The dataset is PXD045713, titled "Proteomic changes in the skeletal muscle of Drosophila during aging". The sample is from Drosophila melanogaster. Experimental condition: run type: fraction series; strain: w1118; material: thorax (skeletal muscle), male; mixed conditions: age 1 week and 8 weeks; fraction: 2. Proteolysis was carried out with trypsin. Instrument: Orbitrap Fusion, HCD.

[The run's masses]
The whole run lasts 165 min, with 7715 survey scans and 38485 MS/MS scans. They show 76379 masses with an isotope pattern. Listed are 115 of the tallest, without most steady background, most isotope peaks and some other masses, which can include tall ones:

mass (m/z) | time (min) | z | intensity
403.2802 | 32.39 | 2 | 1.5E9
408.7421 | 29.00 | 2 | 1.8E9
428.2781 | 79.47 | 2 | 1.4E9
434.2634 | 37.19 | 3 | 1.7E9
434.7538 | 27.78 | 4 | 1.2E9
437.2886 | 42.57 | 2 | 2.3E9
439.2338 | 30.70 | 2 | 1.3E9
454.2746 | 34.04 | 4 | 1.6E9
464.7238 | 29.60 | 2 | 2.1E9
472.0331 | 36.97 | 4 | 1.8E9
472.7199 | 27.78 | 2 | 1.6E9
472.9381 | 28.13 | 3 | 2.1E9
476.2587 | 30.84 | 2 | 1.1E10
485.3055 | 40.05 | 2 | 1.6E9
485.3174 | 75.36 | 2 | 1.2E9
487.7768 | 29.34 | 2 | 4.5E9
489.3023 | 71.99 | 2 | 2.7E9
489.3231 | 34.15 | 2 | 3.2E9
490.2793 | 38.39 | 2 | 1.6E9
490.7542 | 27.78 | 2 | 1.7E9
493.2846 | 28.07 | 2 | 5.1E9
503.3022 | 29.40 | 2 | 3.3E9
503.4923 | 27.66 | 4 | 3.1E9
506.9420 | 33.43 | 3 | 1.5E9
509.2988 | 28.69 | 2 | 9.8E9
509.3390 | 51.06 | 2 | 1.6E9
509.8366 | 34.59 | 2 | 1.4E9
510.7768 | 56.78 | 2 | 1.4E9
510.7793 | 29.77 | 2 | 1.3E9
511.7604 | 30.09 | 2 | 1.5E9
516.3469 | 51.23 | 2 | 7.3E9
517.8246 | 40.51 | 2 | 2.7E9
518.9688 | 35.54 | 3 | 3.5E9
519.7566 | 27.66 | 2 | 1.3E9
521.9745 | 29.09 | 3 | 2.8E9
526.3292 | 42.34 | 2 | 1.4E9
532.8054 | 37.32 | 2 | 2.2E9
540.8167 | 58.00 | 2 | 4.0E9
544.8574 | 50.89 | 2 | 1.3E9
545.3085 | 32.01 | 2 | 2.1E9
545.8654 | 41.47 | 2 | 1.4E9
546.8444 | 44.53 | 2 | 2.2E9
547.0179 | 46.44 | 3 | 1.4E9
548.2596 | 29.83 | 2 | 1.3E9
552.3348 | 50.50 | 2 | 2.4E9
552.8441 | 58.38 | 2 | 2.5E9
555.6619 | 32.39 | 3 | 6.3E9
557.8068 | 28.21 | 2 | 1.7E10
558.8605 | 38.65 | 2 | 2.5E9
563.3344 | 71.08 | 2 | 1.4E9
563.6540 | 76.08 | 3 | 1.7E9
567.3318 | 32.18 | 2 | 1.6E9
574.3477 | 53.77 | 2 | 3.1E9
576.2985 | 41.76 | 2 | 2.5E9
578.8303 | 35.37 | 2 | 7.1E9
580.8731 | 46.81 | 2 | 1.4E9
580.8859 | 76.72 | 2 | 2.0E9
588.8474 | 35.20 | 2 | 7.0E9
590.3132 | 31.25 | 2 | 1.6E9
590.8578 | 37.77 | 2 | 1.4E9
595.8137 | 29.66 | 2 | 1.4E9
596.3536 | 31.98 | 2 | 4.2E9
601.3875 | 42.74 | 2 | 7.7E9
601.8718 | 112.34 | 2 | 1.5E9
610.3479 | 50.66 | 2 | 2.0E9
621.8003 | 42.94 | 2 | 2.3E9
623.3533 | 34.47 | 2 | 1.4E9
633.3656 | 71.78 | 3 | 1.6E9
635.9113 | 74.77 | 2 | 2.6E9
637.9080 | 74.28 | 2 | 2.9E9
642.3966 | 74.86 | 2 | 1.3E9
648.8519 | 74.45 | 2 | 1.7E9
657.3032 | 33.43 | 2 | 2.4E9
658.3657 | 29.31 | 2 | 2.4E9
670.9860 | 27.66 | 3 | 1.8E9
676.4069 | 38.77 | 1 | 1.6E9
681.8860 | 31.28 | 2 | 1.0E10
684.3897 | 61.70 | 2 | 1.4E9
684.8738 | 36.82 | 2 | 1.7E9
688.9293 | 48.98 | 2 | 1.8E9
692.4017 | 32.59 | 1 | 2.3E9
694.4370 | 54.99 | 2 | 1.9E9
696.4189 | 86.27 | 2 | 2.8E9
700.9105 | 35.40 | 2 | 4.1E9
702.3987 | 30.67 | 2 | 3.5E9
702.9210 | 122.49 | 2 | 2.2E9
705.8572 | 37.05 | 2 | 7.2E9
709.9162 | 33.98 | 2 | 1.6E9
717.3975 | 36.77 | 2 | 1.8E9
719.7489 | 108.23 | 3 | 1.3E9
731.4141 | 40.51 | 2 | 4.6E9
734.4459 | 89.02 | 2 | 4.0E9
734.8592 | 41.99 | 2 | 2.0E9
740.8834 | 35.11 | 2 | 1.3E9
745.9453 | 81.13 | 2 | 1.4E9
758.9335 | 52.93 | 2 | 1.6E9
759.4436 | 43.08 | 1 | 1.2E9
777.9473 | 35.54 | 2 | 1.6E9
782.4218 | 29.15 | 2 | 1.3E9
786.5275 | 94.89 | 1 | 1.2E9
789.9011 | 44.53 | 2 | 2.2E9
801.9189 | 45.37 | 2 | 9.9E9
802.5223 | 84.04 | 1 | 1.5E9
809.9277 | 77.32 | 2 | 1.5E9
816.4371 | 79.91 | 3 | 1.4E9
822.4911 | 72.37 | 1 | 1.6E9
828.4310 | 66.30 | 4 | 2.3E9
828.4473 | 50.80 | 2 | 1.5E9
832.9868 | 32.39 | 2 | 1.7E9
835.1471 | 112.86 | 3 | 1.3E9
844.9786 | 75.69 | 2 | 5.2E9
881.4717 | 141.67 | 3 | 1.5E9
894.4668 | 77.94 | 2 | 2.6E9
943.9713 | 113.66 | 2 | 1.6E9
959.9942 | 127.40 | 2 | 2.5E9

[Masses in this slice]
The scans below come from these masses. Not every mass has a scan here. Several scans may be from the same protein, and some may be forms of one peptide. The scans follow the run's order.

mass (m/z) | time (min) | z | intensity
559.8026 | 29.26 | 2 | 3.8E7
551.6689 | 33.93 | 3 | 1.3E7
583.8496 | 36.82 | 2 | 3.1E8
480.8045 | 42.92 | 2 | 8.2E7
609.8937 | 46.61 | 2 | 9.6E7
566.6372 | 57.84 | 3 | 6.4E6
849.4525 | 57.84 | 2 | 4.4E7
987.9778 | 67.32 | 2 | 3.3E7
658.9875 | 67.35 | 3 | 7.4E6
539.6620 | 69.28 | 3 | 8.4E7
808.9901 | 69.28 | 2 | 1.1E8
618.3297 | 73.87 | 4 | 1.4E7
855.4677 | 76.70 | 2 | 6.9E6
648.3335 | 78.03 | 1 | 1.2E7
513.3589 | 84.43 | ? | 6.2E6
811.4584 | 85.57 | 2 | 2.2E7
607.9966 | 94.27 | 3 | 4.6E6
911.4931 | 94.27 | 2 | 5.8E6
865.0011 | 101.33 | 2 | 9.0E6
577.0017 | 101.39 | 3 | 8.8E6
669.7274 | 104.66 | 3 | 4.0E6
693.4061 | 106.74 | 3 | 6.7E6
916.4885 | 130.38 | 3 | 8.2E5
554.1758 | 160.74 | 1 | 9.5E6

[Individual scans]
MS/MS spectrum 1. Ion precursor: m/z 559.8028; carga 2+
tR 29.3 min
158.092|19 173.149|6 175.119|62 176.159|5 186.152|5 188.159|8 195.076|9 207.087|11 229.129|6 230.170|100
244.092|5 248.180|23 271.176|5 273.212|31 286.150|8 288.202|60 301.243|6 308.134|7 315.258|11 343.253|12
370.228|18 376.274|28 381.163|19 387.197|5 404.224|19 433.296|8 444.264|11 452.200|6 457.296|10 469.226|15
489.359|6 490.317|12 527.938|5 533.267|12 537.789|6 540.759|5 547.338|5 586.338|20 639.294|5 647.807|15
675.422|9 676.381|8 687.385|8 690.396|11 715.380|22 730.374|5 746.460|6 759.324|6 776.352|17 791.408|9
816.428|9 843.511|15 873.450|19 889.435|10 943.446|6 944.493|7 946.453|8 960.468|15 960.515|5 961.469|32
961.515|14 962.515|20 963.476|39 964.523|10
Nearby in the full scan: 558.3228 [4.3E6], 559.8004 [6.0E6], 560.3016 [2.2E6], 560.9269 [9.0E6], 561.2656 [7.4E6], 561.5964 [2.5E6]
Leading candidate: [+229.1629]-LNEETGAR (0.99)
Annotated peaks: {"y1": 175.119, "y4": 404.224, "y5": 533.267, "y7": 776.352, "b1": 343.253, "b2": 457.296, "b3": 586.338, "b4": 715.380, "b5": 816.428, "b6": 873.450, "b7": 944.493, "y1-NH3": 158.092, "y2-NH3": 229.129, "y3-NH3": 286.150, "y4-NH3": 387.197, "y7-NH3": 759.324, "a1": 315.258, "a4": 687.385, "tag ion": 230.170}

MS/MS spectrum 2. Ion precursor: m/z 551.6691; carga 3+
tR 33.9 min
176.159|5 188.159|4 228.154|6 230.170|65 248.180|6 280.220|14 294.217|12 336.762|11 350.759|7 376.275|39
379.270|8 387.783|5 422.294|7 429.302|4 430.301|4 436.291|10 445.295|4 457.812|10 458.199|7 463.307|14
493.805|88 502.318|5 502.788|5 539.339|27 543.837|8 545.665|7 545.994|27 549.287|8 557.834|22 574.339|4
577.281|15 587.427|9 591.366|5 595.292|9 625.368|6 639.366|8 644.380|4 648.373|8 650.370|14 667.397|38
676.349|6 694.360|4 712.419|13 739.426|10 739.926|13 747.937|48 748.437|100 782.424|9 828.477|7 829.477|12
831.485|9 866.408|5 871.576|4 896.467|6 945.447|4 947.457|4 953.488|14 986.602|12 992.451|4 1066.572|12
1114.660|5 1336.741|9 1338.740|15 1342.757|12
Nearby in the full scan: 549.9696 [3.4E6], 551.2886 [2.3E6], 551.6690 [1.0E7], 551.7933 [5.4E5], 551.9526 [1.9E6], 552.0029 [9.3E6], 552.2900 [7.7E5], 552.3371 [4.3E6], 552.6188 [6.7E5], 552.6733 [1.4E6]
Leading candidate: [+229.1629]-K[+229.1629]LGNDQYK[+229.1629] (0.99)
Annotated peaks: {"y1": 376.275, "y2": 539.339, "y3": 667.397, "y4": 782.424, "y5": 896.467, "y6": 953.488, "y7": 1066.572, "b1": 587.427, "b1++": 294.217, "b2++": 350.759, "b3++": 379.270, "b4": 871.576, "b4++": 436.291, "b5": 986.602, "b5++": 493.805, "b6": 1114.660, "b6++": 557.834, "b7++": 639.366, "y3-NH3": 650.370, "p-H2O+++": 545.665, "p-NH3+++": 545.994, "tag ion": 230.170}

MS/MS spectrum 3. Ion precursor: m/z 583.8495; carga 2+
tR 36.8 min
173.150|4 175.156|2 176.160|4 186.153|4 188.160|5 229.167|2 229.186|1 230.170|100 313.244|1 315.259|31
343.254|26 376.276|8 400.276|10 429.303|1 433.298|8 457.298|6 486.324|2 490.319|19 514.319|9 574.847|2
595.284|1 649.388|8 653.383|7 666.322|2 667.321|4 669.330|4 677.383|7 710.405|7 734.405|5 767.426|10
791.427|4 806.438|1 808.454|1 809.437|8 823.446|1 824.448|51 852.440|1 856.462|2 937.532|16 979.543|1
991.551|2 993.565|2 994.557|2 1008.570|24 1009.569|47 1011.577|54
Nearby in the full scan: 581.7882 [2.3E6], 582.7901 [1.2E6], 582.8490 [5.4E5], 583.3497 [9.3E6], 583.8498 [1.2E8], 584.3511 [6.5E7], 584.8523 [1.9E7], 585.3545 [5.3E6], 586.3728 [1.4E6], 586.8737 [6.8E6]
Leading candidate: [+229.1629]-IGGGYGGK[+229.1629] (0.99)
Annotated peaks: {"y1": 376.276, "y2": 433.298, "y3": 490.319, "y4": 653.383, "y5": 710.405, "y6": 767.426, "y7": 824.448, "b1": 343.254, "b2": 400.276, "b3": 457.298, "b4": 514.319, "b5": 677.383, "b6": 734.405, "b7": 791.427, "a1": 315.259, "a3": 429.303, "a4": 486.324, "a5": 649.388, "p-H2O++": 574.847, "tag ion": 230.170}

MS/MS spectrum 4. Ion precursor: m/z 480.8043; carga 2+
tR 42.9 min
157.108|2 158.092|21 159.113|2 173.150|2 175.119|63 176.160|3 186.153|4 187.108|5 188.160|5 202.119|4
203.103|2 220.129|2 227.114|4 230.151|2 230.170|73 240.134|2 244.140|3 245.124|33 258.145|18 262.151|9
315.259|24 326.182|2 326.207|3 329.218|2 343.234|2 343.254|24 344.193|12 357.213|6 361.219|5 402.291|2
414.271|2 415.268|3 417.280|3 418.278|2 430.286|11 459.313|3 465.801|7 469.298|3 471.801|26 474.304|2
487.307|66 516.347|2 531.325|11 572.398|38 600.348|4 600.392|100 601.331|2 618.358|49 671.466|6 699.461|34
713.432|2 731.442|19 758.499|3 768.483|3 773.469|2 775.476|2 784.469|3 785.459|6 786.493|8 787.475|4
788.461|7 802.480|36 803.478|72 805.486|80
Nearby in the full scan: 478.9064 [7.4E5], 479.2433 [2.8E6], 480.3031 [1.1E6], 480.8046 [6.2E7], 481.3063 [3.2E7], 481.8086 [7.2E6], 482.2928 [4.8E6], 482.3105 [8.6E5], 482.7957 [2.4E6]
Leading candidate: [+229.1629]-ISGIVSR (0.99)
Annotated peaks: {"y1": 175.119, "y2": 262.151, "y3": 361.219, "y4": 474.304, "y5": 531.325, "y6": 618.358, "b1": 343.254, "b2": 430.286, "b3": 487.307, "b4": 600.392, "b5": 699.461, "b6": 786.493, "y1-H2O": 157.108, "y1-NH3": 158.092, "y2-H2O": 244.140, "y2-NH3": 245.124, "y3-NH3": 344.193, "y6-H2O": 600.348, "y6-NH3": 601.331, "b3-H2O": 469.298, "b6-H2O": 768.483, "a1": 315.259, "a2": 402.291, "a3": 459.313, "a4": 572.398, "a5": 671.466, "a6": 758.499, "p-H2O++": 471.801, "int VS-CO": 159.113, "int VS": 187.108, "int SGI-H2O": 240.134, "int SGI": 258.145, "int SGIV": 357.213, "tag ion": 230.170}

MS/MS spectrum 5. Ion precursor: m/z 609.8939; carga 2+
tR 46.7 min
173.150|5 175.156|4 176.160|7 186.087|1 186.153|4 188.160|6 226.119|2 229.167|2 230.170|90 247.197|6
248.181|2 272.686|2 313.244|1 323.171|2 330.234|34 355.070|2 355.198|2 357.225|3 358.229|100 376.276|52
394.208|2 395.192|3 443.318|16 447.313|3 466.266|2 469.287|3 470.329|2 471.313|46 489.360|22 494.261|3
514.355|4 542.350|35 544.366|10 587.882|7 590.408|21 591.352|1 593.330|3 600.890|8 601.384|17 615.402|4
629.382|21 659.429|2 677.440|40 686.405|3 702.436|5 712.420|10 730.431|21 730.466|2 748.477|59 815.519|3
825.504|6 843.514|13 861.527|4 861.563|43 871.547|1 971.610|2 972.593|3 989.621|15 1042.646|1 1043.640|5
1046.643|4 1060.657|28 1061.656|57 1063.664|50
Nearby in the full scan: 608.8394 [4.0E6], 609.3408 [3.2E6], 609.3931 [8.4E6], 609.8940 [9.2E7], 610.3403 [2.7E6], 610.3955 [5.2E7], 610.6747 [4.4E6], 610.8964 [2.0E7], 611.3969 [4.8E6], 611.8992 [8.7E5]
Leading candidate: [+229.1629]-QIASTLK[+229.1629] (0.99)
Annotated peaks: {"y1": 376.276, "y2": 489.360, "y3": 590.408, "y4": 677.440, "y5": 748.477, "y6": 861.563, "b1": 358.229, "b2": 471.313, "b3": 542.350, "b4": 629.382, "b5": 730.431, "b6": 843.514, "y4-H2O": 659.429, "y5-H2O": 730.466, "b5-H2O": 712.420, "b6-H2O": 825.504, "a1": 330.234, "a2": 443.318, "a3": 514.355, "a5": 702.436, "a6": 815.519, "p-H2O++": 600.890, "p-NH3++": 601.384, "tag ion": 230.170}

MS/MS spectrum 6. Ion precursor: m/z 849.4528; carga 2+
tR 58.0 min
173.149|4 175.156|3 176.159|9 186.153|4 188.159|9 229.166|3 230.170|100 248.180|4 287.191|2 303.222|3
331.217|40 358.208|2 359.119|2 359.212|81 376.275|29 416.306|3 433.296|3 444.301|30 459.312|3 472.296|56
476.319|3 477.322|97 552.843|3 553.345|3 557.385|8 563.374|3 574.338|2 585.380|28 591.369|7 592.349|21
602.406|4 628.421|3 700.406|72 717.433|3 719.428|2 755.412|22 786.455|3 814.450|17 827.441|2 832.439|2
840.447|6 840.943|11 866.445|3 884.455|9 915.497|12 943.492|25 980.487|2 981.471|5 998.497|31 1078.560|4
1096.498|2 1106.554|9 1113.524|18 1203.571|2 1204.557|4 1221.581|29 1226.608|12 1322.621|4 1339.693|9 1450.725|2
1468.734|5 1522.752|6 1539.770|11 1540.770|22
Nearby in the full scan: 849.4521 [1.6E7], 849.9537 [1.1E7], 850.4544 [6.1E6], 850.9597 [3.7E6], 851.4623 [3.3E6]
Leading candidate: [+229.1629]-ELLDNEYDTK[+229.1629] (0.99)
Annotated peaks: {"y1": 376.275, "y2": 477.322, "y3": 592.349, "y4": 755.412, "y5": 884.455, "y6": 998.497, "y7": 1113.524, "y8": 1226.608, "y9": 1339.693, "b1": 359.212, "b2": 472.296, "b3": 585.380, "b4": 700.406, "b5": 814.450, "b6": 943.492, "b7": 1106.554, "b8": 1221.581, "b9": 1322.621, "y2-H2O": 459.312, "y3-H2O": 574.338, "y5-H2O": 866.445, "y6-H2O": 980.487, "y6-NH3": 981.471, "y7-NH3": 1096.498, "b8-H2O": 1203.571, "b8-NH3": 1204.557, "a1": 331.217, "a2": 444.301, "a3": 557.385, "a5": 786.455, "a6": 915.497, "a7": 1078.560, "p-H2O++": 840.447, "p-NH3++": 840.943, "int DNE": 359.119, "tag ion": 230.170}

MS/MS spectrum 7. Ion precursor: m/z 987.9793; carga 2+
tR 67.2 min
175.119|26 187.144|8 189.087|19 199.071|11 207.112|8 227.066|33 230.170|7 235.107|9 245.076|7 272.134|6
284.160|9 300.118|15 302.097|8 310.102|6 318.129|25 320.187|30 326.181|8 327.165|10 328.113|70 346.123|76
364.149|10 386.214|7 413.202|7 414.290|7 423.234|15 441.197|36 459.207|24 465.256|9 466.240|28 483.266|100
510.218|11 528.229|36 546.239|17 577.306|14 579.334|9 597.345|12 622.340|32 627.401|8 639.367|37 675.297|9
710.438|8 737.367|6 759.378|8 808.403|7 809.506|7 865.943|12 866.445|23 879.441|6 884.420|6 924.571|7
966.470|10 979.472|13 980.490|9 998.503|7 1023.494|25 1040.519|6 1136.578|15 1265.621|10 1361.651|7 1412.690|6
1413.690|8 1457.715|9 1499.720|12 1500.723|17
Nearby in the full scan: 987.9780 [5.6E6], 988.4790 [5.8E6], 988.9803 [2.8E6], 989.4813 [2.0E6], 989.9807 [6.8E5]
Leading candidate: [+42.0106]-SDTISFELGSAADRPPNR (0.99)
Annotated peaks: {"y1": 175.119, "y3": 386.214, "y4": 483.266, "y5": 639.367, "y10": 1040.519, "y11++": 577.306, "y16++": 865.943, "b2": 245.076, "b3": 346.123, "b4": 459.207, "b5": 546.239, "y2-NH3": 272.134, "y4-H2O": 465.256, "y4-NH3": 466.240, "y5-NH3": 622.340, "y6-NH3": 737.367, "y7-NH3": 808.403, "y8-NH3": 879.441, "y9-NH3": 966.470, "y10-NH3": 1023.494, "y11-NH3": 1136.578, "y12-NH3": 1265.621, "y13-NH3": 1412.690, "y14-NH3": 1499.720, "b2-H2O": 227.066, "b3-H2O": 328.113, "b4-H2O": 441.197, "b5-H2O": 528.229, "b6-H2O": 675.297, "a3": 318.129, "p-NH3++": 979.472, "int SF-CO": 207.112, "int SF": 235.107, "int SFE": 364.149, "y16++ isotope": 866.445, "y13-NH3 isotope": 1413.690, "y14-NH3 isotope": 1500.723}

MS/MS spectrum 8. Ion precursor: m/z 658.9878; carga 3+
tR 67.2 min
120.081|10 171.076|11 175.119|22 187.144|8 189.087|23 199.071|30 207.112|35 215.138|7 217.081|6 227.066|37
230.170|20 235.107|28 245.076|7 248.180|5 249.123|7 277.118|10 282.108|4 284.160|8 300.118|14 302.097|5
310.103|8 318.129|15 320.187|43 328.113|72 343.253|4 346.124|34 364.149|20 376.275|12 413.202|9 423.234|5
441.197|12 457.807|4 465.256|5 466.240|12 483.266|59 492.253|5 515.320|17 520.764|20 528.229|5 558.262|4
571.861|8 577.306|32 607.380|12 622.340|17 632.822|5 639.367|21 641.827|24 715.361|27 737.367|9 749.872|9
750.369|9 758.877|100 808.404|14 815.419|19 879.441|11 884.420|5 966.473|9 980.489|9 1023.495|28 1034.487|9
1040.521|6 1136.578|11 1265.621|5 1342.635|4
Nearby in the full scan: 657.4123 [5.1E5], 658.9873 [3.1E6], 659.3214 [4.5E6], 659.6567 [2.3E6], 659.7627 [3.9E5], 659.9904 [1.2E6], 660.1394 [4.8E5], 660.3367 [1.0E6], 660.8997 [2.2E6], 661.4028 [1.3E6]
The same neutral mass as scan 7, at another charge and at about the same time. Recurring here: scan 7's b2, b3, y1, y4, y5, y10 and y11++.
Leading candidate: [+42.0106]-SDTISFELGSAADRPPNR (0.99)
Annotated peaks: {"y1": 175.119, "y4": 483.266, "y5": 639.367, "y5++": 320.187, "y9++": 492.253, "y10": 1040.521, "y10++": 520.764, "y11++": 577.306, "y12++": 641.827, "y13++": 715.361, "y14++": 758.877, "y15++": 815.419, "b2": 245.076, "b3": 346.124, "y4-H2O": 465.256, "y4-NH3": 466.240, "y5-NH3": 622.340, "y6-NH3": 737.367, "y7-NH3": 808.404, "y8-NH3": 879.441, "y9-NH3": 966.473, "y10-NH3": 1023.495, "y11-NH3": 1136.578, "y12-NH3": 1265.621, "y12-H2O++": 632.822, "y14-H2O++": 749.872, "y14-NH3++": 750.369, "b2-H2O": 227.066, "b3-H2O": 328.113, "b4-H2O": 441.197, "b5-H2O": 528.229, "a2": 217.081, "a3": 318.129, "int TI-CO": 187.144, "int SF-CO": 207.112, "int TI": 215.138, "int SF": 235.107, "int FE-CO": 249.123, "int FE": 277.118, "int SFE": 364.149, "Imm-F": 120.081}

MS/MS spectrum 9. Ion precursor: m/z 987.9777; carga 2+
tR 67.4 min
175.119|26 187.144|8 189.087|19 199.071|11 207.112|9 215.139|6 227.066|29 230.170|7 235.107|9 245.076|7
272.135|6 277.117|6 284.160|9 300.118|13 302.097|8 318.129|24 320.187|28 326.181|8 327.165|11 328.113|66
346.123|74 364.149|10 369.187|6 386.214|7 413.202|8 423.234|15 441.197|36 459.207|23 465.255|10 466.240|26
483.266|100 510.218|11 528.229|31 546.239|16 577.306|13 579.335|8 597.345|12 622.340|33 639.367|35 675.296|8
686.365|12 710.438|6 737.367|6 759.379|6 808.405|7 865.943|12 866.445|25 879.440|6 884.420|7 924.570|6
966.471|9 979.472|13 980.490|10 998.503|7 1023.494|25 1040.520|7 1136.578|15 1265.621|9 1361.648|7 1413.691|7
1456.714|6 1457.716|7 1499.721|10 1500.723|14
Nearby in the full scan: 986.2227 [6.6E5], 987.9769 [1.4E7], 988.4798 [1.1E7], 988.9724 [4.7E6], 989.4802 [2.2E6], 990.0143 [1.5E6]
The same neutral mass as scan 8, in a different charge state and at about the same time. The peaks in common include scan 8's b2, b3, y1, y4, y5, y10 and y11++.
Leading candidate: [+42.0106]-SDTISFELGSAADRPPNR (0.99)
Annotated peaks: {"y1": 175.119, "y3": 386.214, "y4": 483.266, "y5": 639.367, "y10": 1040.520, "y11++": 577.306, "y16++": 865.943, "b2": 245.076, "b3": 346.123, "b4": 459.207, "b5": 546.239, "y2-NH3": 272.135, "y3-NH3": 369.187, "y4-H2O": 465.255, "y4-NH3": 466.240, "y5-NH3": 622.340, "y6-NH3": 737.367, "y7-NH3": 808.405, "y8-NH3": 879.440, "y9-NH3": 966.471, "y10-NH3": 1023.494, "y11-NH3": 1136.578, "y12-NH3": 1265.621, "y14-NH3": 1499.721, "b2-H2O": 227.066, "b3-H2O": 328.113, "b4-H2O": 441.197, "b5-H2O": 528.229, "b6-H2O": 675.296, "a3": 318.129, "p-NH3++": 979.472, "int TI-CO": 187.144, "int SF-CO": 207.112, "int TI": 215.139, "int SF": 235.107, "int FE": 277.117, "int SFE": 364.149, "y14-NH3 isotope": 1500.723}

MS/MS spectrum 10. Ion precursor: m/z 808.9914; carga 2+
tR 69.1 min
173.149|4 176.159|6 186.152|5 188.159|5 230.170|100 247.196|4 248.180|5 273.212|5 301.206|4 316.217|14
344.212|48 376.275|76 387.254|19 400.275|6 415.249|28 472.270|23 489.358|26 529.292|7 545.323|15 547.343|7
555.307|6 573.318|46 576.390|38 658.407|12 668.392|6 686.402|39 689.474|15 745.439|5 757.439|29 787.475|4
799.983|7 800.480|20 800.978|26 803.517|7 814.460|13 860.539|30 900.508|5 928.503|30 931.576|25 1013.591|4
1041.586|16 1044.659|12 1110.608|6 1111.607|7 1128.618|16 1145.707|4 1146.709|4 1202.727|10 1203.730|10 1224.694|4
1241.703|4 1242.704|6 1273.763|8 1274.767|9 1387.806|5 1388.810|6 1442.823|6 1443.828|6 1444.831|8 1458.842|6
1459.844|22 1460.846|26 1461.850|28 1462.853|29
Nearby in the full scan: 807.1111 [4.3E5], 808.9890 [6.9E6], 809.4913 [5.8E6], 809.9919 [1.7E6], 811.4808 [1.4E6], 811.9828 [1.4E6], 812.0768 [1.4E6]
Leading candidate: [+229.1629]-NAGTLAGNLSIK[+229.1629] (0.99)
Annotated peaks: {"y1": 376.275, "y2": 489.358, "y3": 576.390, "y4": 689.474, "y5": 803.517, "y6": 860.539, "y7": 931.576, "y8": 1044.659, "y9": 1145.707, "y10": 1202.727, "y11": 1273.763, "b1": 344.212, "b2": 415.249, "b3": 472.270, "b4": 573.318, "b5": 686.402, "b6": 757.439, "b7": 814.460, "b8": 928.503, "b9": 1041.586, "b10": 1128.618, "b11": 1241.703, "b4-H2O": 555.307, "b5-H2O": 668.392, "b10-H2O": 1110.608, "a1": 316.217, "a2": 387.254, "a4": 545.323, "a5": 658.407, "a8": 900.508, "a9": 1013.591, "p-H2O++": 799.983, "p-NH3++": 800.480, "tag ion": 230.170, "p-NH3++ isotope": 800.978, "b10-H2O isotope": 1111.607, "y9 isotope": 1146.709, "y10 isotope": 1203.730, "b11 isotope": 1242.704, "y11 isotope": 1274.767}

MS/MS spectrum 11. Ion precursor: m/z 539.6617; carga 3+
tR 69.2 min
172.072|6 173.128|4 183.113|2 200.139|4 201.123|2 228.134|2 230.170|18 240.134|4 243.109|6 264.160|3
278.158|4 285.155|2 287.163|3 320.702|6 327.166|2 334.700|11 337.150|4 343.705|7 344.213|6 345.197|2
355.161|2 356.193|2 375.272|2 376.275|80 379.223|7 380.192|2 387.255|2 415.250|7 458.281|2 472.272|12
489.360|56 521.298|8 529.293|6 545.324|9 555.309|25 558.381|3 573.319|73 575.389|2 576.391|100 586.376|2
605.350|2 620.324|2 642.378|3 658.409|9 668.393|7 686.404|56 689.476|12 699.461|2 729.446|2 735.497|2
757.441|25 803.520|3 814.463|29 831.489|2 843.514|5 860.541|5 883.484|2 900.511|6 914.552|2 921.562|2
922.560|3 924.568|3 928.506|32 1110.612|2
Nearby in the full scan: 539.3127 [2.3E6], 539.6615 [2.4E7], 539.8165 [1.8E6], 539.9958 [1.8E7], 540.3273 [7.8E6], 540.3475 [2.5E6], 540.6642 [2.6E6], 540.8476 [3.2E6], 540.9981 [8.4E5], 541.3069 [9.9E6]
Same neutral mass as scan 10, in a different charge state and at about the same time. The peaks in common include scan 10's b7, b8, y1, y2, y3, y4, y5 and y6.
Leading candidate: [+229.1629]-NAGTLAGNLSIK[+229.1629] (0.99)
Annotated peaks: {"y1": 376.275, "y2": 489.360, "y3": 576.391, "y4": 689.476, "y5": 803.520, "y6": 860.541, "b1": 344.213, "b2": 415.250, "b3": 472.272, "b4": 573.319, "b5": 686.404, "b6": 757.441, "b7": 814.463, "b8": 928.506, "y3-H2O": 558.381, "y6-NH3": 843.514, "y7-NH3": 914.552, "b4-H2O": 555.309, "b5-H2O": 668.393, "b10-H2O": 1110.612, "a2": 387.255, "a4": 545.324, "a5": 658.409, "a6": 729.446, "a8": 900.511, "int GN": 172.072, "int LS-CO": 173.128, "int LS-H2O": 183.113, "int NL-CO": 200.139, "int LS": 201.123, "int NL": 228.134, "int AGN": 243.109, "int GNL": 285.155, "int LAGN": 356.193, "tag ion": 230.170}

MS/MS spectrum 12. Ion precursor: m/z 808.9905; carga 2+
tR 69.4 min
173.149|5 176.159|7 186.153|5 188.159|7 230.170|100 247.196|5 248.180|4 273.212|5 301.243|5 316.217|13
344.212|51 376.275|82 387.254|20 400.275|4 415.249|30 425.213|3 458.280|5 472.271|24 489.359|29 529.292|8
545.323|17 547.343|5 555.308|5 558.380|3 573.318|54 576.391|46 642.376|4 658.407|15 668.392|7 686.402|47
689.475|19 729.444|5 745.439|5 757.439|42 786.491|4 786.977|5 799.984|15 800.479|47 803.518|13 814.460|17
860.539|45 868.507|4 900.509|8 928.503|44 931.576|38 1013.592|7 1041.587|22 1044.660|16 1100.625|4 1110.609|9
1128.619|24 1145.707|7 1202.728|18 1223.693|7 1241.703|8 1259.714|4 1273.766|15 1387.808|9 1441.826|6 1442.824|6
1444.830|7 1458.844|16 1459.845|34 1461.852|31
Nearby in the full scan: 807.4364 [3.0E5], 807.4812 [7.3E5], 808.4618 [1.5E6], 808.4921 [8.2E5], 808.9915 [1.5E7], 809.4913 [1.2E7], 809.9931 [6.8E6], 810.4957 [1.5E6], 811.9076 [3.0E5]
The same precursor as scan 10 and at about the same time. Recurring here: scan 10's y4, y5, y6, y7, y8, y9, y10 and y11.
Leading candidate: [+229.1629]-NAGTLAGNLSIK[+229.1629] (0.99)
Annotated peaks: {"y1": 376.275, "y2": 489.359, "y3": 576.391, "y4": 689.475, "y5": 803.518, "y6": 860.539, "y7": 931.576, "y8": 1044.660, "y9": 1145.707, "y10": 1202.728, "y11": 1273.766, "b1": 344.212, "b2": 415.249, "b3": 472.271, "b4": 573.318, "b5": 686.402, "b6": 757.439, "b7": 814.460, "b8": 928.503, "b9": 1041.587, "b10": 1128.619, "b11": 1241.703, "y3-H2O": 558.380, "y5-NH3": 786.491, "b4-H2O": 555.308, "b5-H2O": 668.392, "b10-H2O": 1110.609, "b11-H2O": 1223.693, "a1": 316.217, "a2": 387.254, "a4": 545.323, "a5": 658.407, "a6": 729.444, "a8": 900.509, "a9": 1013.592, "a10": 1100.625, "p-H2O++": 799.984, "p-NH3++": 800.479, "tag ion": 230.170}

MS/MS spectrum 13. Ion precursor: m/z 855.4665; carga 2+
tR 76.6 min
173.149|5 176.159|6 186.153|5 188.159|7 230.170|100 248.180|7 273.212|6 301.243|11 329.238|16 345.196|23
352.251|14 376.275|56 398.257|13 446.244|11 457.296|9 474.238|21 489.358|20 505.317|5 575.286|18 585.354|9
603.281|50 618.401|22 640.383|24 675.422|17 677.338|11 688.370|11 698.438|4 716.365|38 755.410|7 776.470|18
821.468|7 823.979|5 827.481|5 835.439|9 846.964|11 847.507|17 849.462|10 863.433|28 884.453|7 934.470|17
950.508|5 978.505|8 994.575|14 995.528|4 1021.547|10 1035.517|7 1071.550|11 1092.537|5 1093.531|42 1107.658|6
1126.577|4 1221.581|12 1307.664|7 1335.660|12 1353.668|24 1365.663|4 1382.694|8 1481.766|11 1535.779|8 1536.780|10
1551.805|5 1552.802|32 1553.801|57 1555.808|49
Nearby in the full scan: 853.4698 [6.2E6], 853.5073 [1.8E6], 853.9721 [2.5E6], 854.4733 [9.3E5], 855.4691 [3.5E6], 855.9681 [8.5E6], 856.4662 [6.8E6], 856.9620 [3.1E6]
Leading candidate: [+229.1629]-DEELFATGEIK[+229.1629] (0.99)
Annotated peaks: {"y1": 376.275, "y2": 489.358, "y3": 618.401, "y4": 675.422, "y5": 776.470, "y6": 847.507, "y7": 994.575, "y8": 1107.658, "b1": 345.196, "b2": 474.238, "b3": 603.281, "b4": 716.365, "b5": 863.433, "b6": 934.470, "b7": 1035.517, "b8": 1092.537, "b9": 1221.581, "a2": 446.244, "a3": 575.286, "a4": 688.370, "a5": 835.439, "p-NH3++": 846.964, "tag ion": 230.170}

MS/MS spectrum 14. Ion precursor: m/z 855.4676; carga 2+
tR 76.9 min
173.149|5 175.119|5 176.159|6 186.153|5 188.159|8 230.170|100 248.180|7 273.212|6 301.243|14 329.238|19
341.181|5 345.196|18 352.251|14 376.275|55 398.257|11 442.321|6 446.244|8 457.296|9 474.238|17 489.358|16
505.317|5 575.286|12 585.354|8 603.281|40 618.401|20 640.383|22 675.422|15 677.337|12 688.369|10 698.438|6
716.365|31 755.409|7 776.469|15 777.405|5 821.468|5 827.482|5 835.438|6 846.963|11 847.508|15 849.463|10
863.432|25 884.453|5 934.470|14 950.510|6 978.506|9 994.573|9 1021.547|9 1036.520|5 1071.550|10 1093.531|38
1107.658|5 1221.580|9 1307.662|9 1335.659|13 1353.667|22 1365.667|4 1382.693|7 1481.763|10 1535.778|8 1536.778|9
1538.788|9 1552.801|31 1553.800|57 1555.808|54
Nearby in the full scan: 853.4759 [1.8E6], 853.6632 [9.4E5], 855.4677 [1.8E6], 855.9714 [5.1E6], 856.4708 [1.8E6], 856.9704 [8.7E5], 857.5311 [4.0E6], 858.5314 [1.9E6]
The same precursor as scan 13 and at about the same time. Recurring here: that scan's y1, y2, y3, y4, y5, y6, y7 and y8.
Leading candidate: [+229.1629]-DEELFATGEIK[+229.1629] (0.99)
Annotated peaks: {"y1": 376.275, "y2": 489.358, "y3": 618.401, "y4": 675.422, "y5": 776.469, "y6": 847.508, "y7": 994.573, "y8": 1107.658, "b1": 345.196, "b2": 474.238, "b3": 603.281, "b4": 716.365, "b5": 863.432, "b6": 934.470, "b9": 1221.580, "a2": 446.244, "a3": 575.286, "a4": 688.369, "a5": 835.438, "p-NH3++": 846.963, "tag ion": 230.170}

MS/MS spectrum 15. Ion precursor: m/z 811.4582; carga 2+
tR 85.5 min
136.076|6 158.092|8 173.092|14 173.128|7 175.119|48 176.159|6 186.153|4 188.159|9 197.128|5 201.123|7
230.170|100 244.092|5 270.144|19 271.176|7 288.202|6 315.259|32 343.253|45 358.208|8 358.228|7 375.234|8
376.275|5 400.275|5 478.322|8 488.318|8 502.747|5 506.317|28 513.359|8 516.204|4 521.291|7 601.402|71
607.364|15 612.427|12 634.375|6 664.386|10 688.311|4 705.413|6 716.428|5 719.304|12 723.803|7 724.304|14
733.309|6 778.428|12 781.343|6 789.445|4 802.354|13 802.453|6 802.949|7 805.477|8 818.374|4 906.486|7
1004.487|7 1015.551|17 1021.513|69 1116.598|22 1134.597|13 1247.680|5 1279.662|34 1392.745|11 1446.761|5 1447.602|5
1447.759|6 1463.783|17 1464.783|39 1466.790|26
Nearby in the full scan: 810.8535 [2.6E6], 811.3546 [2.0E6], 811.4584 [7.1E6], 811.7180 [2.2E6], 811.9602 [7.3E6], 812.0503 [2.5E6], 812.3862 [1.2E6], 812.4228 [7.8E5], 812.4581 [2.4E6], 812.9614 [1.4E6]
Leading candidate: [+229.1629]-LYTGNQDILSLR (0.99)
Annotated peaks: {"y1": 175.119, "y2": 288.202, "y3": 375.234, "y4": 488.318, "y5": 601.402, "y6": 716.428, "y9": 1015.551, "y10": 1116.598, "y11": 1279.662, "b1": 343.253, "b2": 506.317, "b3": 607.364, "b4": 664.386, "b5": 778.428, "b6": 906.486, "b7": 1021.513, "b8": 1134.597, "b9": 1247.680, "y1-NH3": 158.092, "y2-NH3": 271.176, "y3-NH3": 358.208, "b7-NH3": 1004.487, "a1": 315.259, "a2": 478.322, "p-H2O++": 802.453, "p-NH3++": 802.949, "int LS-CO": 173.128, "int LS": 201.123, "int QD": 244.092, "Imm-Y": 136.076, "tag ion": 230.170}

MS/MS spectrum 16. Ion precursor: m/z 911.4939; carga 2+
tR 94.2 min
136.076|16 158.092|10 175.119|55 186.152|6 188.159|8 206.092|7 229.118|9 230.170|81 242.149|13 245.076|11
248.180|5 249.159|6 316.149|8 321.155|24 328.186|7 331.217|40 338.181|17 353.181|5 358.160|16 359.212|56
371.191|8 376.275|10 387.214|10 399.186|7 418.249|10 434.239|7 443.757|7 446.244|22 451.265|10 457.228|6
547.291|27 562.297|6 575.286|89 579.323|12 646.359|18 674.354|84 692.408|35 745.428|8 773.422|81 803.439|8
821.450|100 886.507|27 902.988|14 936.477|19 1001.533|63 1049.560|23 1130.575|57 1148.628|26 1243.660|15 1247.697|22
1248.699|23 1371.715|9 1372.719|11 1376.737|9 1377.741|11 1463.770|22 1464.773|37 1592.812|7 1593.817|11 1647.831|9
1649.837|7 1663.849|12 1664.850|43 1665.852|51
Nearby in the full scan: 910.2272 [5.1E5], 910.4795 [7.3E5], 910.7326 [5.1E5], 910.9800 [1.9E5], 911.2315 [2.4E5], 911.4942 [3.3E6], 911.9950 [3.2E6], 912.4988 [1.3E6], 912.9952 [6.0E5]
Leading candidate: [+229.1629]-ESEVVLDEIQIYR (0.99)
Annotated peaks: {"y1": 175.119, "y2": 338.181, "y3": 451.265, "y4": 579.323, "y5": 692.408, "y6": 821.450, "y7": 936.477, "y8": 1049.560, "y9": 1148.628, "y10": 1247.697, "y11": 1376.737, "y12": 1463.770, "b1": 359.212, "b2": 446.244, "b3": 575.286, "b4": 674.354, "b5": 773.422, "b6": 886.507, "b7": 1001.533, "b8": 1130.575, "b9": 1243.660, "b10": 1371.715, "y1-NH3": 158.092, "y2-NH3": 321.155, "y3-NH3": 434.239, "y4-NH3": 562.297, "y6-H2O": 803.439, "a1": 331.217, "a2": 418.249, "a3": 547.291, "a4": 646.359, "a5": 745.428, "int EV": 229.118, "int IQ": 242.149, "int DE": 245.076, "int SEV": 316.149, "int EVV": 328.186, "int EIQ-H2O": 353.181, "int LDE": 358.160, "int EIQ": 371.191, "int VLDE": 457.228, "Imm-Y": 136.076, "tag ion": 230.170, "y10 isotope": 1248.699, "b10 isotope": 1372.719, "y11 isotope": 1377.741, "y12 isotope": 1464.773}

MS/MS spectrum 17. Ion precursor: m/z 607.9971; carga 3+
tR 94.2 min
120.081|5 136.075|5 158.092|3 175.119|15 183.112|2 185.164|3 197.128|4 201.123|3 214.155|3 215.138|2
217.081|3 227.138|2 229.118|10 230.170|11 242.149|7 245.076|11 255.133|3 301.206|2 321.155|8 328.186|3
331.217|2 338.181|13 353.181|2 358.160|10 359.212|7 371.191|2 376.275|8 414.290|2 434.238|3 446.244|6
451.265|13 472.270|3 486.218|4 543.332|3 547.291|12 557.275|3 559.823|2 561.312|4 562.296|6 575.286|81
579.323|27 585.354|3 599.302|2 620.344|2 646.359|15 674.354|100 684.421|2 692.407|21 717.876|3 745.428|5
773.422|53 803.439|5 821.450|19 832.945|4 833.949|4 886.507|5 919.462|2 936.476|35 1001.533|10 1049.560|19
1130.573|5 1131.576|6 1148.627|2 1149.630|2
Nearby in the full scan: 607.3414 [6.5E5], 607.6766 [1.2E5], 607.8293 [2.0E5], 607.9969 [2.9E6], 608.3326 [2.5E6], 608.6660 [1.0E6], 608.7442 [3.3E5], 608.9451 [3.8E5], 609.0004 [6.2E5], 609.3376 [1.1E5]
The same neutral mass as scan 16, in a different charge state and at about the same time. The peaks in common include that scan's y2, y3, y4, y5, y6, y7, y8 and y9.
Leading candidate: [+229.1629]-ESEVVLDEIQIYR (0.99)
Annotated peaks: {"y1": 175.119, "y2": 338.181, "y3": 451.265, "y4": 579.323, "y5": 692.407, "y6": 821.450, "y7": 936.476, "y8": 1049.560, "y9": 1148.627, "b1": 359.212, "b2": 446.244, "b3": 575.286, "b4": 674.354, "b5": 773.422, "b6": 886.507, "b7": 1001.533, "b8": 1130.573, "y1-NH3": 158.092, "y2-NH3": 321.155, "y3-NH3": 434.238, "y4-H2O": 561.312, "y4-NH3": 562.296, "y6-H2O": 803.439, "b3-H2O": 557.275, "a1": 331.217, "a3": 547.291, "a4": 646.359, "a5": 745.428, "int EV-CO": 201.123, "int IQ-CO": 214.155, "int SE": 217.081, "int EV": 229.118, "int IQ": 242.149, "int DE": 245.076, "int EVV": 328.186, "int EIQ-H2O": 353.181, "int LDE": 358.160, "int EIQ": 371.191, "int DEIQ": 486.218, "Imm-Y": 136.075, "tag ion": 230.170, "b8 isotope": 1131.576, "y9 isotope": 1149.630}

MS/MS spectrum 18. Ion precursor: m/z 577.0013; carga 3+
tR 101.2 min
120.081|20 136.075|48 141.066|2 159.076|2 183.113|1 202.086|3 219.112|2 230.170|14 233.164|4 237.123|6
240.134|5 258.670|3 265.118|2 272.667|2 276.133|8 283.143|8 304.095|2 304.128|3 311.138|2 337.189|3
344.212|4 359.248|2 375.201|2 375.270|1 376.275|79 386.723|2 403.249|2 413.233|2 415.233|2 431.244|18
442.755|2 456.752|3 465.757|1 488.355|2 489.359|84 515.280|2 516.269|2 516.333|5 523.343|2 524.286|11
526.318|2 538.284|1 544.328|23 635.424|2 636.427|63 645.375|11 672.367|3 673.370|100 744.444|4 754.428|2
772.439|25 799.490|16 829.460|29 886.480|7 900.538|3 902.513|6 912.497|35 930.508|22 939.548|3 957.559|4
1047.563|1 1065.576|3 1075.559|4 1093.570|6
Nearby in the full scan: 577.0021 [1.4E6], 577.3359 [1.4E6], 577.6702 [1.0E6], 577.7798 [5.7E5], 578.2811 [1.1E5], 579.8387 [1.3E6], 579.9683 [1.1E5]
Leading candidate: [+229.1629]-NSLEVGTYFLK[+229.1629] (0.99)
Annotated peaks: {"y1": 376.275, "y2": 489.359, "y3": 636.427, "y4": 799.490, "y5": 900.538, "y6": 957.559, "b1": 344.212, "b2": 431.244, "b3": 544.328, "b4": 673.370, "b5": 772.439, "b6": 829.460, "b7": 930.508, "b8": 1093.570, "y1-NH3": 359.248, "y6-H2O": 939.548, "b2-H2O": 413.233, "b3-H2O": 526.318, "b5-H2O": 754.428, "b7-H2O": 912.497, "b8-H2O": 1075.559, "a2": 403.249, "a3": 516.333, "a4": 645.375, "a5": 744.444, "a7": 902.513, "a8": 1065.576, "int GT-H2O": 141.066, "int GT": 159.076, "int TY-CO": 237.123, "int TY": 265.118, "int YF-CO": 283.143, "int YF": 311.138, "Imm-F": 120.081, "Imm-Y": 136.075, "tag ion": 230.170}

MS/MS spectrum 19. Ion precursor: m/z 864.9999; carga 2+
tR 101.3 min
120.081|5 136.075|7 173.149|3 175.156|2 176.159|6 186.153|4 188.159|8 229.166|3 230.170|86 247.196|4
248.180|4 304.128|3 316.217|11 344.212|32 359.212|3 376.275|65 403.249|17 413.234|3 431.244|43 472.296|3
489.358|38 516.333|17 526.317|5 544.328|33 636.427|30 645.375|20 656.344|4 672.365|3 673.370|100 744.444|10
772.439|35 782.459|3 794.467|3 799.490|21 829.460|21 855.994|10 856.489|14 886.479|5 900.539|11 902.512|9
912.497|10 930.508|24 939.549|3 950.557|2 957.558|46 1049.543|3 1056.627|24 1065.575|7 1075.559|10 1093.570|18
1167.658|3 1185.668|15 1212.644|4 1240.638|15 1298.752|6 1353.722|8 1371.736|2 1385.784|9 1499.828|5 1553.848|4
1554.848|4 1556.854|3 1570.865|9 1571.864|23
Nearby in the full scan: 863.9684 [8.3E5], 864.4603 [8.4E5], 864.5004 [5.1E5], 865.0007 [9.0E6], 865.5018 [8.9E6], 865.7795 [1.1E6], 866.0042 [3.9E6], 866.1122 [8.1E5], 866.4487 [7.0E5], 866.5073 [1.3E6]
Same neutral mass as scan 18, in a different charge state and at about the same time. Recurring here: scan 18's b7, b8, y1, y2, y3, y4, y5 and y6.
Leading candidate: [+229.1629]-NSLEVGTYFLK[+229.1629] (0.99)
Annotated peaks: {"y1": 376.275, "y2": 489.358, "y3": 636.427, "y4": 799.490, "y5": 900.539, "y6": 957.558, "y7": 1056.627, "y8": 1185.668, "y9": 1298.752, "y10": 1385.784, "b1": 344.212, "b2": 431.244, "b3": 544.328, "b4": 673.370, "b5": 772.439, "b6": 829.460, "b7": 930.508, "b8": 1093.570, "b9": 1240.638, "b10": 1353.722, "y4-NH3": 782.459, "y6-H2O": 939.549, "y8-H2O": 1167.658, "b2-H2O": 413.234, "b3-H2O": 526.317, "b4-NH3": 656.344, "b7-H2O": 912.497, "b8-H2O": 1075.559, "a1": 316.217, "a2": 403.249, "a3": 516.333, "a4": 645.375, "a5": 744.444, "a7": 902.512, "a8": 1065.575, "a9": 1212.644, "p-H2O++": 855.994, "p-NH3++": 856.489, "Imm-F": 120.081, "Imm-Y": 136.075, "tag ion": 230.170}

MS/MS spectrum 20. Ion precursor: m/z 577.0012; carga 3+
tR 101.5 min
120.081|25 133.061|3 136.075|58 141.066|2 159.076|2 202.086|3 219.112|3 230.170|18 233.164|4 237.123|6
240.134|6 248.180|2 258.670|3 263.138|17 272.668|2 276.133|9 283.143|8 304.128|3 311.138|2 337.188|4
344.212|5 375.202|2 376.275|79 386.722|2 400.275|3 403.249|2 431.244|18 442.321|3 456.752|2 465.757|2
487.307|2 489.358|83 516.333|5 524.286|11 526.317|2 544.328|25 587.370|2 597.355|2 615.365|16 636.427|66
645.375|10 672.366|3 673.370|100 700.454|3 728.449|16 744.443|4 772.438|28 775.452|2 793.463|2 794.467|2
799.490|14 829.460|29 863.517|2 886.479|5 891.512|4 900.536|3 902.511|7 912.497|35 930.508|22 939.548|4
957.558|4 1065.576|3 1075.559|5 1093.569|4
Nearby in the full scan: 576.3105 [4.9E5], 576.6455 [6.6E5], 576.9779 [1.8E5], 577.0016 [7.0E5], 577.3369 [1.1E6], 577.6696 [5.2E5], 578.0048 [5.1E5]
Same precursor as scan 18 and at about the same time. Shared peaks include scan 18's b7, b8, y1, y2, y3, y4, y5 and y6.
Leading candidate: [+229.1629]-NSLEVGTYFLK[+229.1629] (0.99)
Annotated peaks: {"y1": 376.275, "y2": 489.358, "y3": 636.427, "y4": 799.490, "y5": 900.536, "y6": 957.558, "b1": 344.212, "b2": 431.244, "b3": 544.328, "b4": 673.370, "b5": 772.438, "b6": 829.460, "b7": 930.508, "b8": 1093.569, "y6-H2O": 939.548, "b3-H2O": 526.317, "b7-H2O": 912.497, "b8-H2O": 1075.559, "a2": 403.249, "a3": 516.333, "a4": 645.375, "a5": 744.443, "a7": 902.511, "a8": 1065.576, "int GT-H2O": 141.066, "int GT": 159.076, "int YF-CO": 283.143, "int YF": 311.138, "Imm-F": 120.081, "Imm-Y": 136.075, "tag ion": 230.170}

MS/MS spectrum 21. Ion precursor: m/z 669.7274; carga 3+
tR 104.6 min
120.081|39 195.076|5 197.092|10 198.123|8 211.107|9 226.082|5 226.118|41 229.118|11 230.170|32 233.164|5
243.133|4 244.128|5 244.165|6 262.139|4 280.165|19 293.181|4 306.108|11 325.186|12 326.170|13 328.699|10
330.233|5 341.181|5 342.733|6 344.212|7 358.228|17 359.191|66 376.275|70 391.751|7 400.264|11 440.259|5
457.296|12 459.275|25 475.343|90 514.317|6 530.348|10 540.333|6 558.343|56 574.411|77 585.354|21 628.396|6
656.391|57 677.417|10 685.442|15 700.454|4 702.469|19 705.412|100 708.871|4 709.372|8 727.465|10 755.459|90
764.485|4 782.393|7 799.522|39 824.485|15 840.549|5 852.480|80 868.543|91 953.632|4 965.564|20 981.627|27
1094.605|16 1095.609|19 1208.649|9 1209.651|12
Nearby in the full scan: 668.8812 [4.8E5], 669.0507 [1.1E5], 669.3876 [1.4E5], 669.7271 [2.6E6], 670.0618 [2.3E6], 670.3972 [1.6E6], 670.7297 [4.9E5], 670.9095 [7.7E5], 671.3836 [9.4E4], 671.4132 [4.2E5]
Leading candidate: [+229.1629]-QTVFFIENPQVVK[+229.1629] (0.99)
Annotated peaks: {"y1": 376.275, "y2": 475.343, "y3": 574.411, "y4": 702.469, "y5": 799.522, "y5++": 400.264, "b1": 358.228, "b2": 459.275, "b3": 558.343, "b4": 705.412, "b5": 852.480, "b6": 965.564, "b7": 1094.605, "b8": 1208.649, "y4-NH3": 685.442, "y5-NH3++": 391.751, "b3-H2O": 540.333, "a1": 330.233, "a3": 530.348, "a4": 677.417, "a5": 824.485, "int PQ-CO": 198.123, "int PQ": 226.118, "int IE": 243.133, "int PQV": 325.186, "Imm-F": 120.081, "tag ion": 230.170, "b7 isotope": 1095.609, "b8 isotope": 1209.651}

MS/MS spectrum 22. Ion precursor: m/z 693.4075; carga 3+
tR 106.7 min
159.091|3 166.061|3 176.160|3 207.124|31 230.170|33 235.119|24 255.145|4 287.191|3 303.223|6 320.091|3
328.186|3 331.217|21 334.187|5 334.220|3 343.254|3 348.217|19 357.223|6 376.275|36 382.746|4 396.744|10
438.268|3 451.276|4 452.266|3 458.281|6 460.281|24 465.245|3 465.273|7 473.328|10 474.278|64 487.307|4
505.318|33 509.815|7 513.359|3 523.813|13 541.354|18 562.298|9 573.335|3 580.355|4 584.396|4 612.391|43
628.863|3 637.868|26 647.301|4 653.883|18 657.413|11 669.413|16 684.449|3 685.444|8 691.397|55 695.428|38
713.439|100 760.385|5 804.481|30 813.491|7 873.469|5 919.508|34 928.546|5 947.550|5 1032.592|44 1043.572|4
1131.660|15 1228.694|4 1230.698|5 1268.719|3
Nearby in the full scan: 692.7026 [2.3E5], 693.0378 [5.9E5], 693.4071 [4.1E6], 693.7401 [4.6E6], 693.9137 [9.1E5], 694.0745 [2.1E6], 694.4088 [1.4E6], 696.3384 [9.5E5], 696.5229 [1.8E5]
Leading candidate: [+229.1629]-TPLATPHVLDIWEK[+229.1629] (0.99)
Annotated peaks: {"y1": 376.275, "y2": 505.318, "y3": 691.397, "y4": 804.481, "y5": 919.508, "y6": 1032.592, "y7": 1131.660, "y8": 1268.719, "b1": 331.217, "b3": 541.354, "b4": 612.391, "b5": 713.439, "b7": 947.550, "b7++": 474.278, "b8++": 523.813, "b9++": 580.355, "b10++": 637.868, "y2-H2O": 487.307, "b5-H2O": 695.428, "b7-H2O++": 465.273, "b10-H2O++": 628.863, "a1": 303.223, "a3": 513.359, "a4": 584.396, "a5": 685.444, "int PH-CO": 207.124, "int PH": 235.119, "int VLD": 328.186, "int PHV": 334.187, "int HVLD": 465.245, "int PHVLD": 562.298, "Imm-W": 159.091, "tag ion": 230.170}

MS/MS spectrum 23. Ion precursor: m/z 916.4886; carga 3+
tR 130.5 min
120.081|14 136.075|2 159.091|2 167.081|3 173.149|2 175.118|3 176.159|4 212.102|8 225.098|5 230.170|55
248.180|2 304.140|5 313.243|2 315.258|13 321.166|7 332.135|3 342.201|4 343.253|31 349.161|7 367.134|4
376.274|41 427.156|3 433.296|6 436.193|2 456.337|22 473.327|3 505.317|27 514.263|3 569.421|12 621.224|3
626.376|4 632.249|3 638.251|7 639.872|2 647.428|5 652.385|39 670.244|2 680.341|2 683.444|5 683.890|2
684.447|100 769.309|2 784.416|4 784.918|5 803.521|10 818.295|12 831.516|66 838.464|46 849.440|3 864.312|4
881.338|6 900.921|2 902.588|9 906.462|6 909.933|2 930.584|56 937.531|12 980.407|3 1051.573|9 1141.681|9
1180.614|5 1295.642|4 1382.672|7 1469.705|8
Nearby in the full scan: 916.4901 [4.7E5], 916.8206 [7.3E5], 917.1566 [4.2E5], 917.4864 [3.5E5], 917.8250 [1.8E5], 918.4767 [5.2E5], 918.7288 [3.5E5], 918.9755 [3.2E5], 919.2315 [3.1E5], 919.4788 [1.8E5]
Leading candidate: [+229.1629]-IILDFVPNHSSDENVWFEK[+229.1629] (0.99)
Annotated peaks: {"y1": 376.274, "y2": 505.317, "y3": 652.385, "y4": 838.464, "y5": 937.531, "y6": 1051.573, "y7": 1180.614, "y8": 1295.642, "y9": 1382.672, "y10": 1469.705, "b1": 343.253, "b2": 456.337, "b3": 569.421, "b4": 684.447, "b5": 831.516, "b6": 930.584, "b8": 1141.681, "b9++": 639.872, "b12++": 784.416, "y13-NH3++": 900.921, "a1": 315.258, "a5": 803.521, "a6": 902.588, "int PN": 212.102, "int HS": 225.098, "int ILD": 342.201, "int PNH": 349.161, "int HSSD": 427.156, "int PNHS": 436.193, "int PNHSSD": 638.251, "Imm-F": 120.081, "Imm-W": 159.091, "tag ion": 230.170, "b12++ isotope": 784.918}

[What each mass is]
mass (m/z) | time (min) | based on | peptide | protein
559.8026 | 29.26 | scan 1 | [+229.1629]-LNEETGAR | Mal-A2
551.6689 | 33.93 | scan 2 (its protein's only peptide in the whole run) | [+229.1629]-K[+229.1629]LGNDQYK[+229.1629] | Tpr2 (rests on one peptide)
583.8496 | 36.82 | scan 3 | [+229.1629]-IGGGYGGK[+229.1629] | AOX1
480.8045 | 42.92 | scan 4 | [+229.1629]-ISGIVSR | AOX1
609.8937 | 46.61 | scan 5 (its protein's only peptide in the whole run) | [+229.1629]-QIASTLK[+229.1629] | CCT5 (rests on one peptide)
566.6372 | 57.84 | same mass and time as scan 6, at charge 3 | [+229.1629]-ELLDNEYDTK[+229.1629] | Ncc69
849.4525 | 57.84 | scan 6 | [+229.1629]-ELLDNEYDTK[+229.1629] | Ncc69
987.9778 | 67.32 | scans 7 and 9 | [+42.0106]-SDTISFELGSAADRPPNR | Ncc69
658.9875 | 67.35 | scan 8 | [+42.0106]-SDTISFELGSAADRPPNR | Ncc69
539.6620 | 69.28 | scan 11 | [+229.1629]-NAGTLAGNLSIK[+229.1629] | AOX1
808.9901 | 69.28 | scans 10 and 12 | [+229.1629]-NAGTLAGNLSIK[+229.1629] | AOX1
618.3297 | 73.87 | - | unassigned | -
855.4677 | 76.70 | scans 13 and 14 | [+229.1629]-DEELFATGEIK[+229.1629] | AOX1
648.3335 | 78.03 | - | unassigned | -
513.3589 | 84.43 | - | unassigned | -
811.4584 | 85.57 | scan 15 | [+229.1629]-LYTGNQDILSLR | Alanine--glyoxylate aminotransferase 2, mitochondrial (A8E6R2)
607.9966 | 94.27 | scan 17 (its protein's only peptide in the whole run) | [+229.1629]-ESEVVLDEIQIYR | cyri (rests on one peptide)
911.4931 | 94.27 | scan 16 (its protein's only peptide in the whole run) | [+229.1629]-ESEVVLDEIQIYR | cyri (rests on one peptide)
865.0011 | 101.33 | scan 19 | [+229.1629]-NSLEVGTYFLK[+229.1629] | Alanine--glyoxylate aminotransferase 2, mitochondrial (A8E6R2)
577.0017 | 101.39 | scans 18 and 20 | [+229.1629]-NSLEVGTYFLK[+229.1629] | Alanine--glyoxylate aminotransferase 2, mitochondrial (A8E6R2)
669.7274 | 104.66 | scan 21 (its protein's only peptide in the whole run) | [+229.1629]-QTVFFIENPQVVK[+229.1629] | Art3 (rests on one peptide)
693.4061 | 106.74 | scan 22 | [+229.1629]-TPLATPHVLDIWEK[+229.1629] | Alanine--glyoxylate aminotransferase 2, mitochondrial (A8E6R2)
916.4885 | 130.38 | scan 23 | [+229.1629]-IILDFVPNHSSDENVWFEK[+229.1629] | Mal-A2
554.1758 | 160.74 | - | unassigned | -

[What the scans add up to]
- Scans 1 and 23: 2 peptides of Maltase A2 (Mal-A2, P07191). These scans cover residues 117-135 and 154-161 of its 567 residues.
- Scans 3, 4, 10, 11, 12, 13 and 14: 4 peptides of Aldehyde oxidase 1 (AOX1, Q9VF53). These scans cover residues 323-334, 627-637, 776-783 and 838-844 of its 1273 residues.
- Scans 6, 7, 8 and 9: 2 peptides of Sodium chloride cotransporter 69, isoform E (Ncc69, M9PI37). These scans cover residues 2-19 and 137-146 of its 1207 residues.
- Scans 15, 18, 19, 20 and 22: 3 peptides of Alanine--glyoxylate aminotransferase 2, mitochondrial (Dmel\CG11241, A8E6R2). These scans cover residues 178-189, 401-411 and 445-458 of its 518 residues.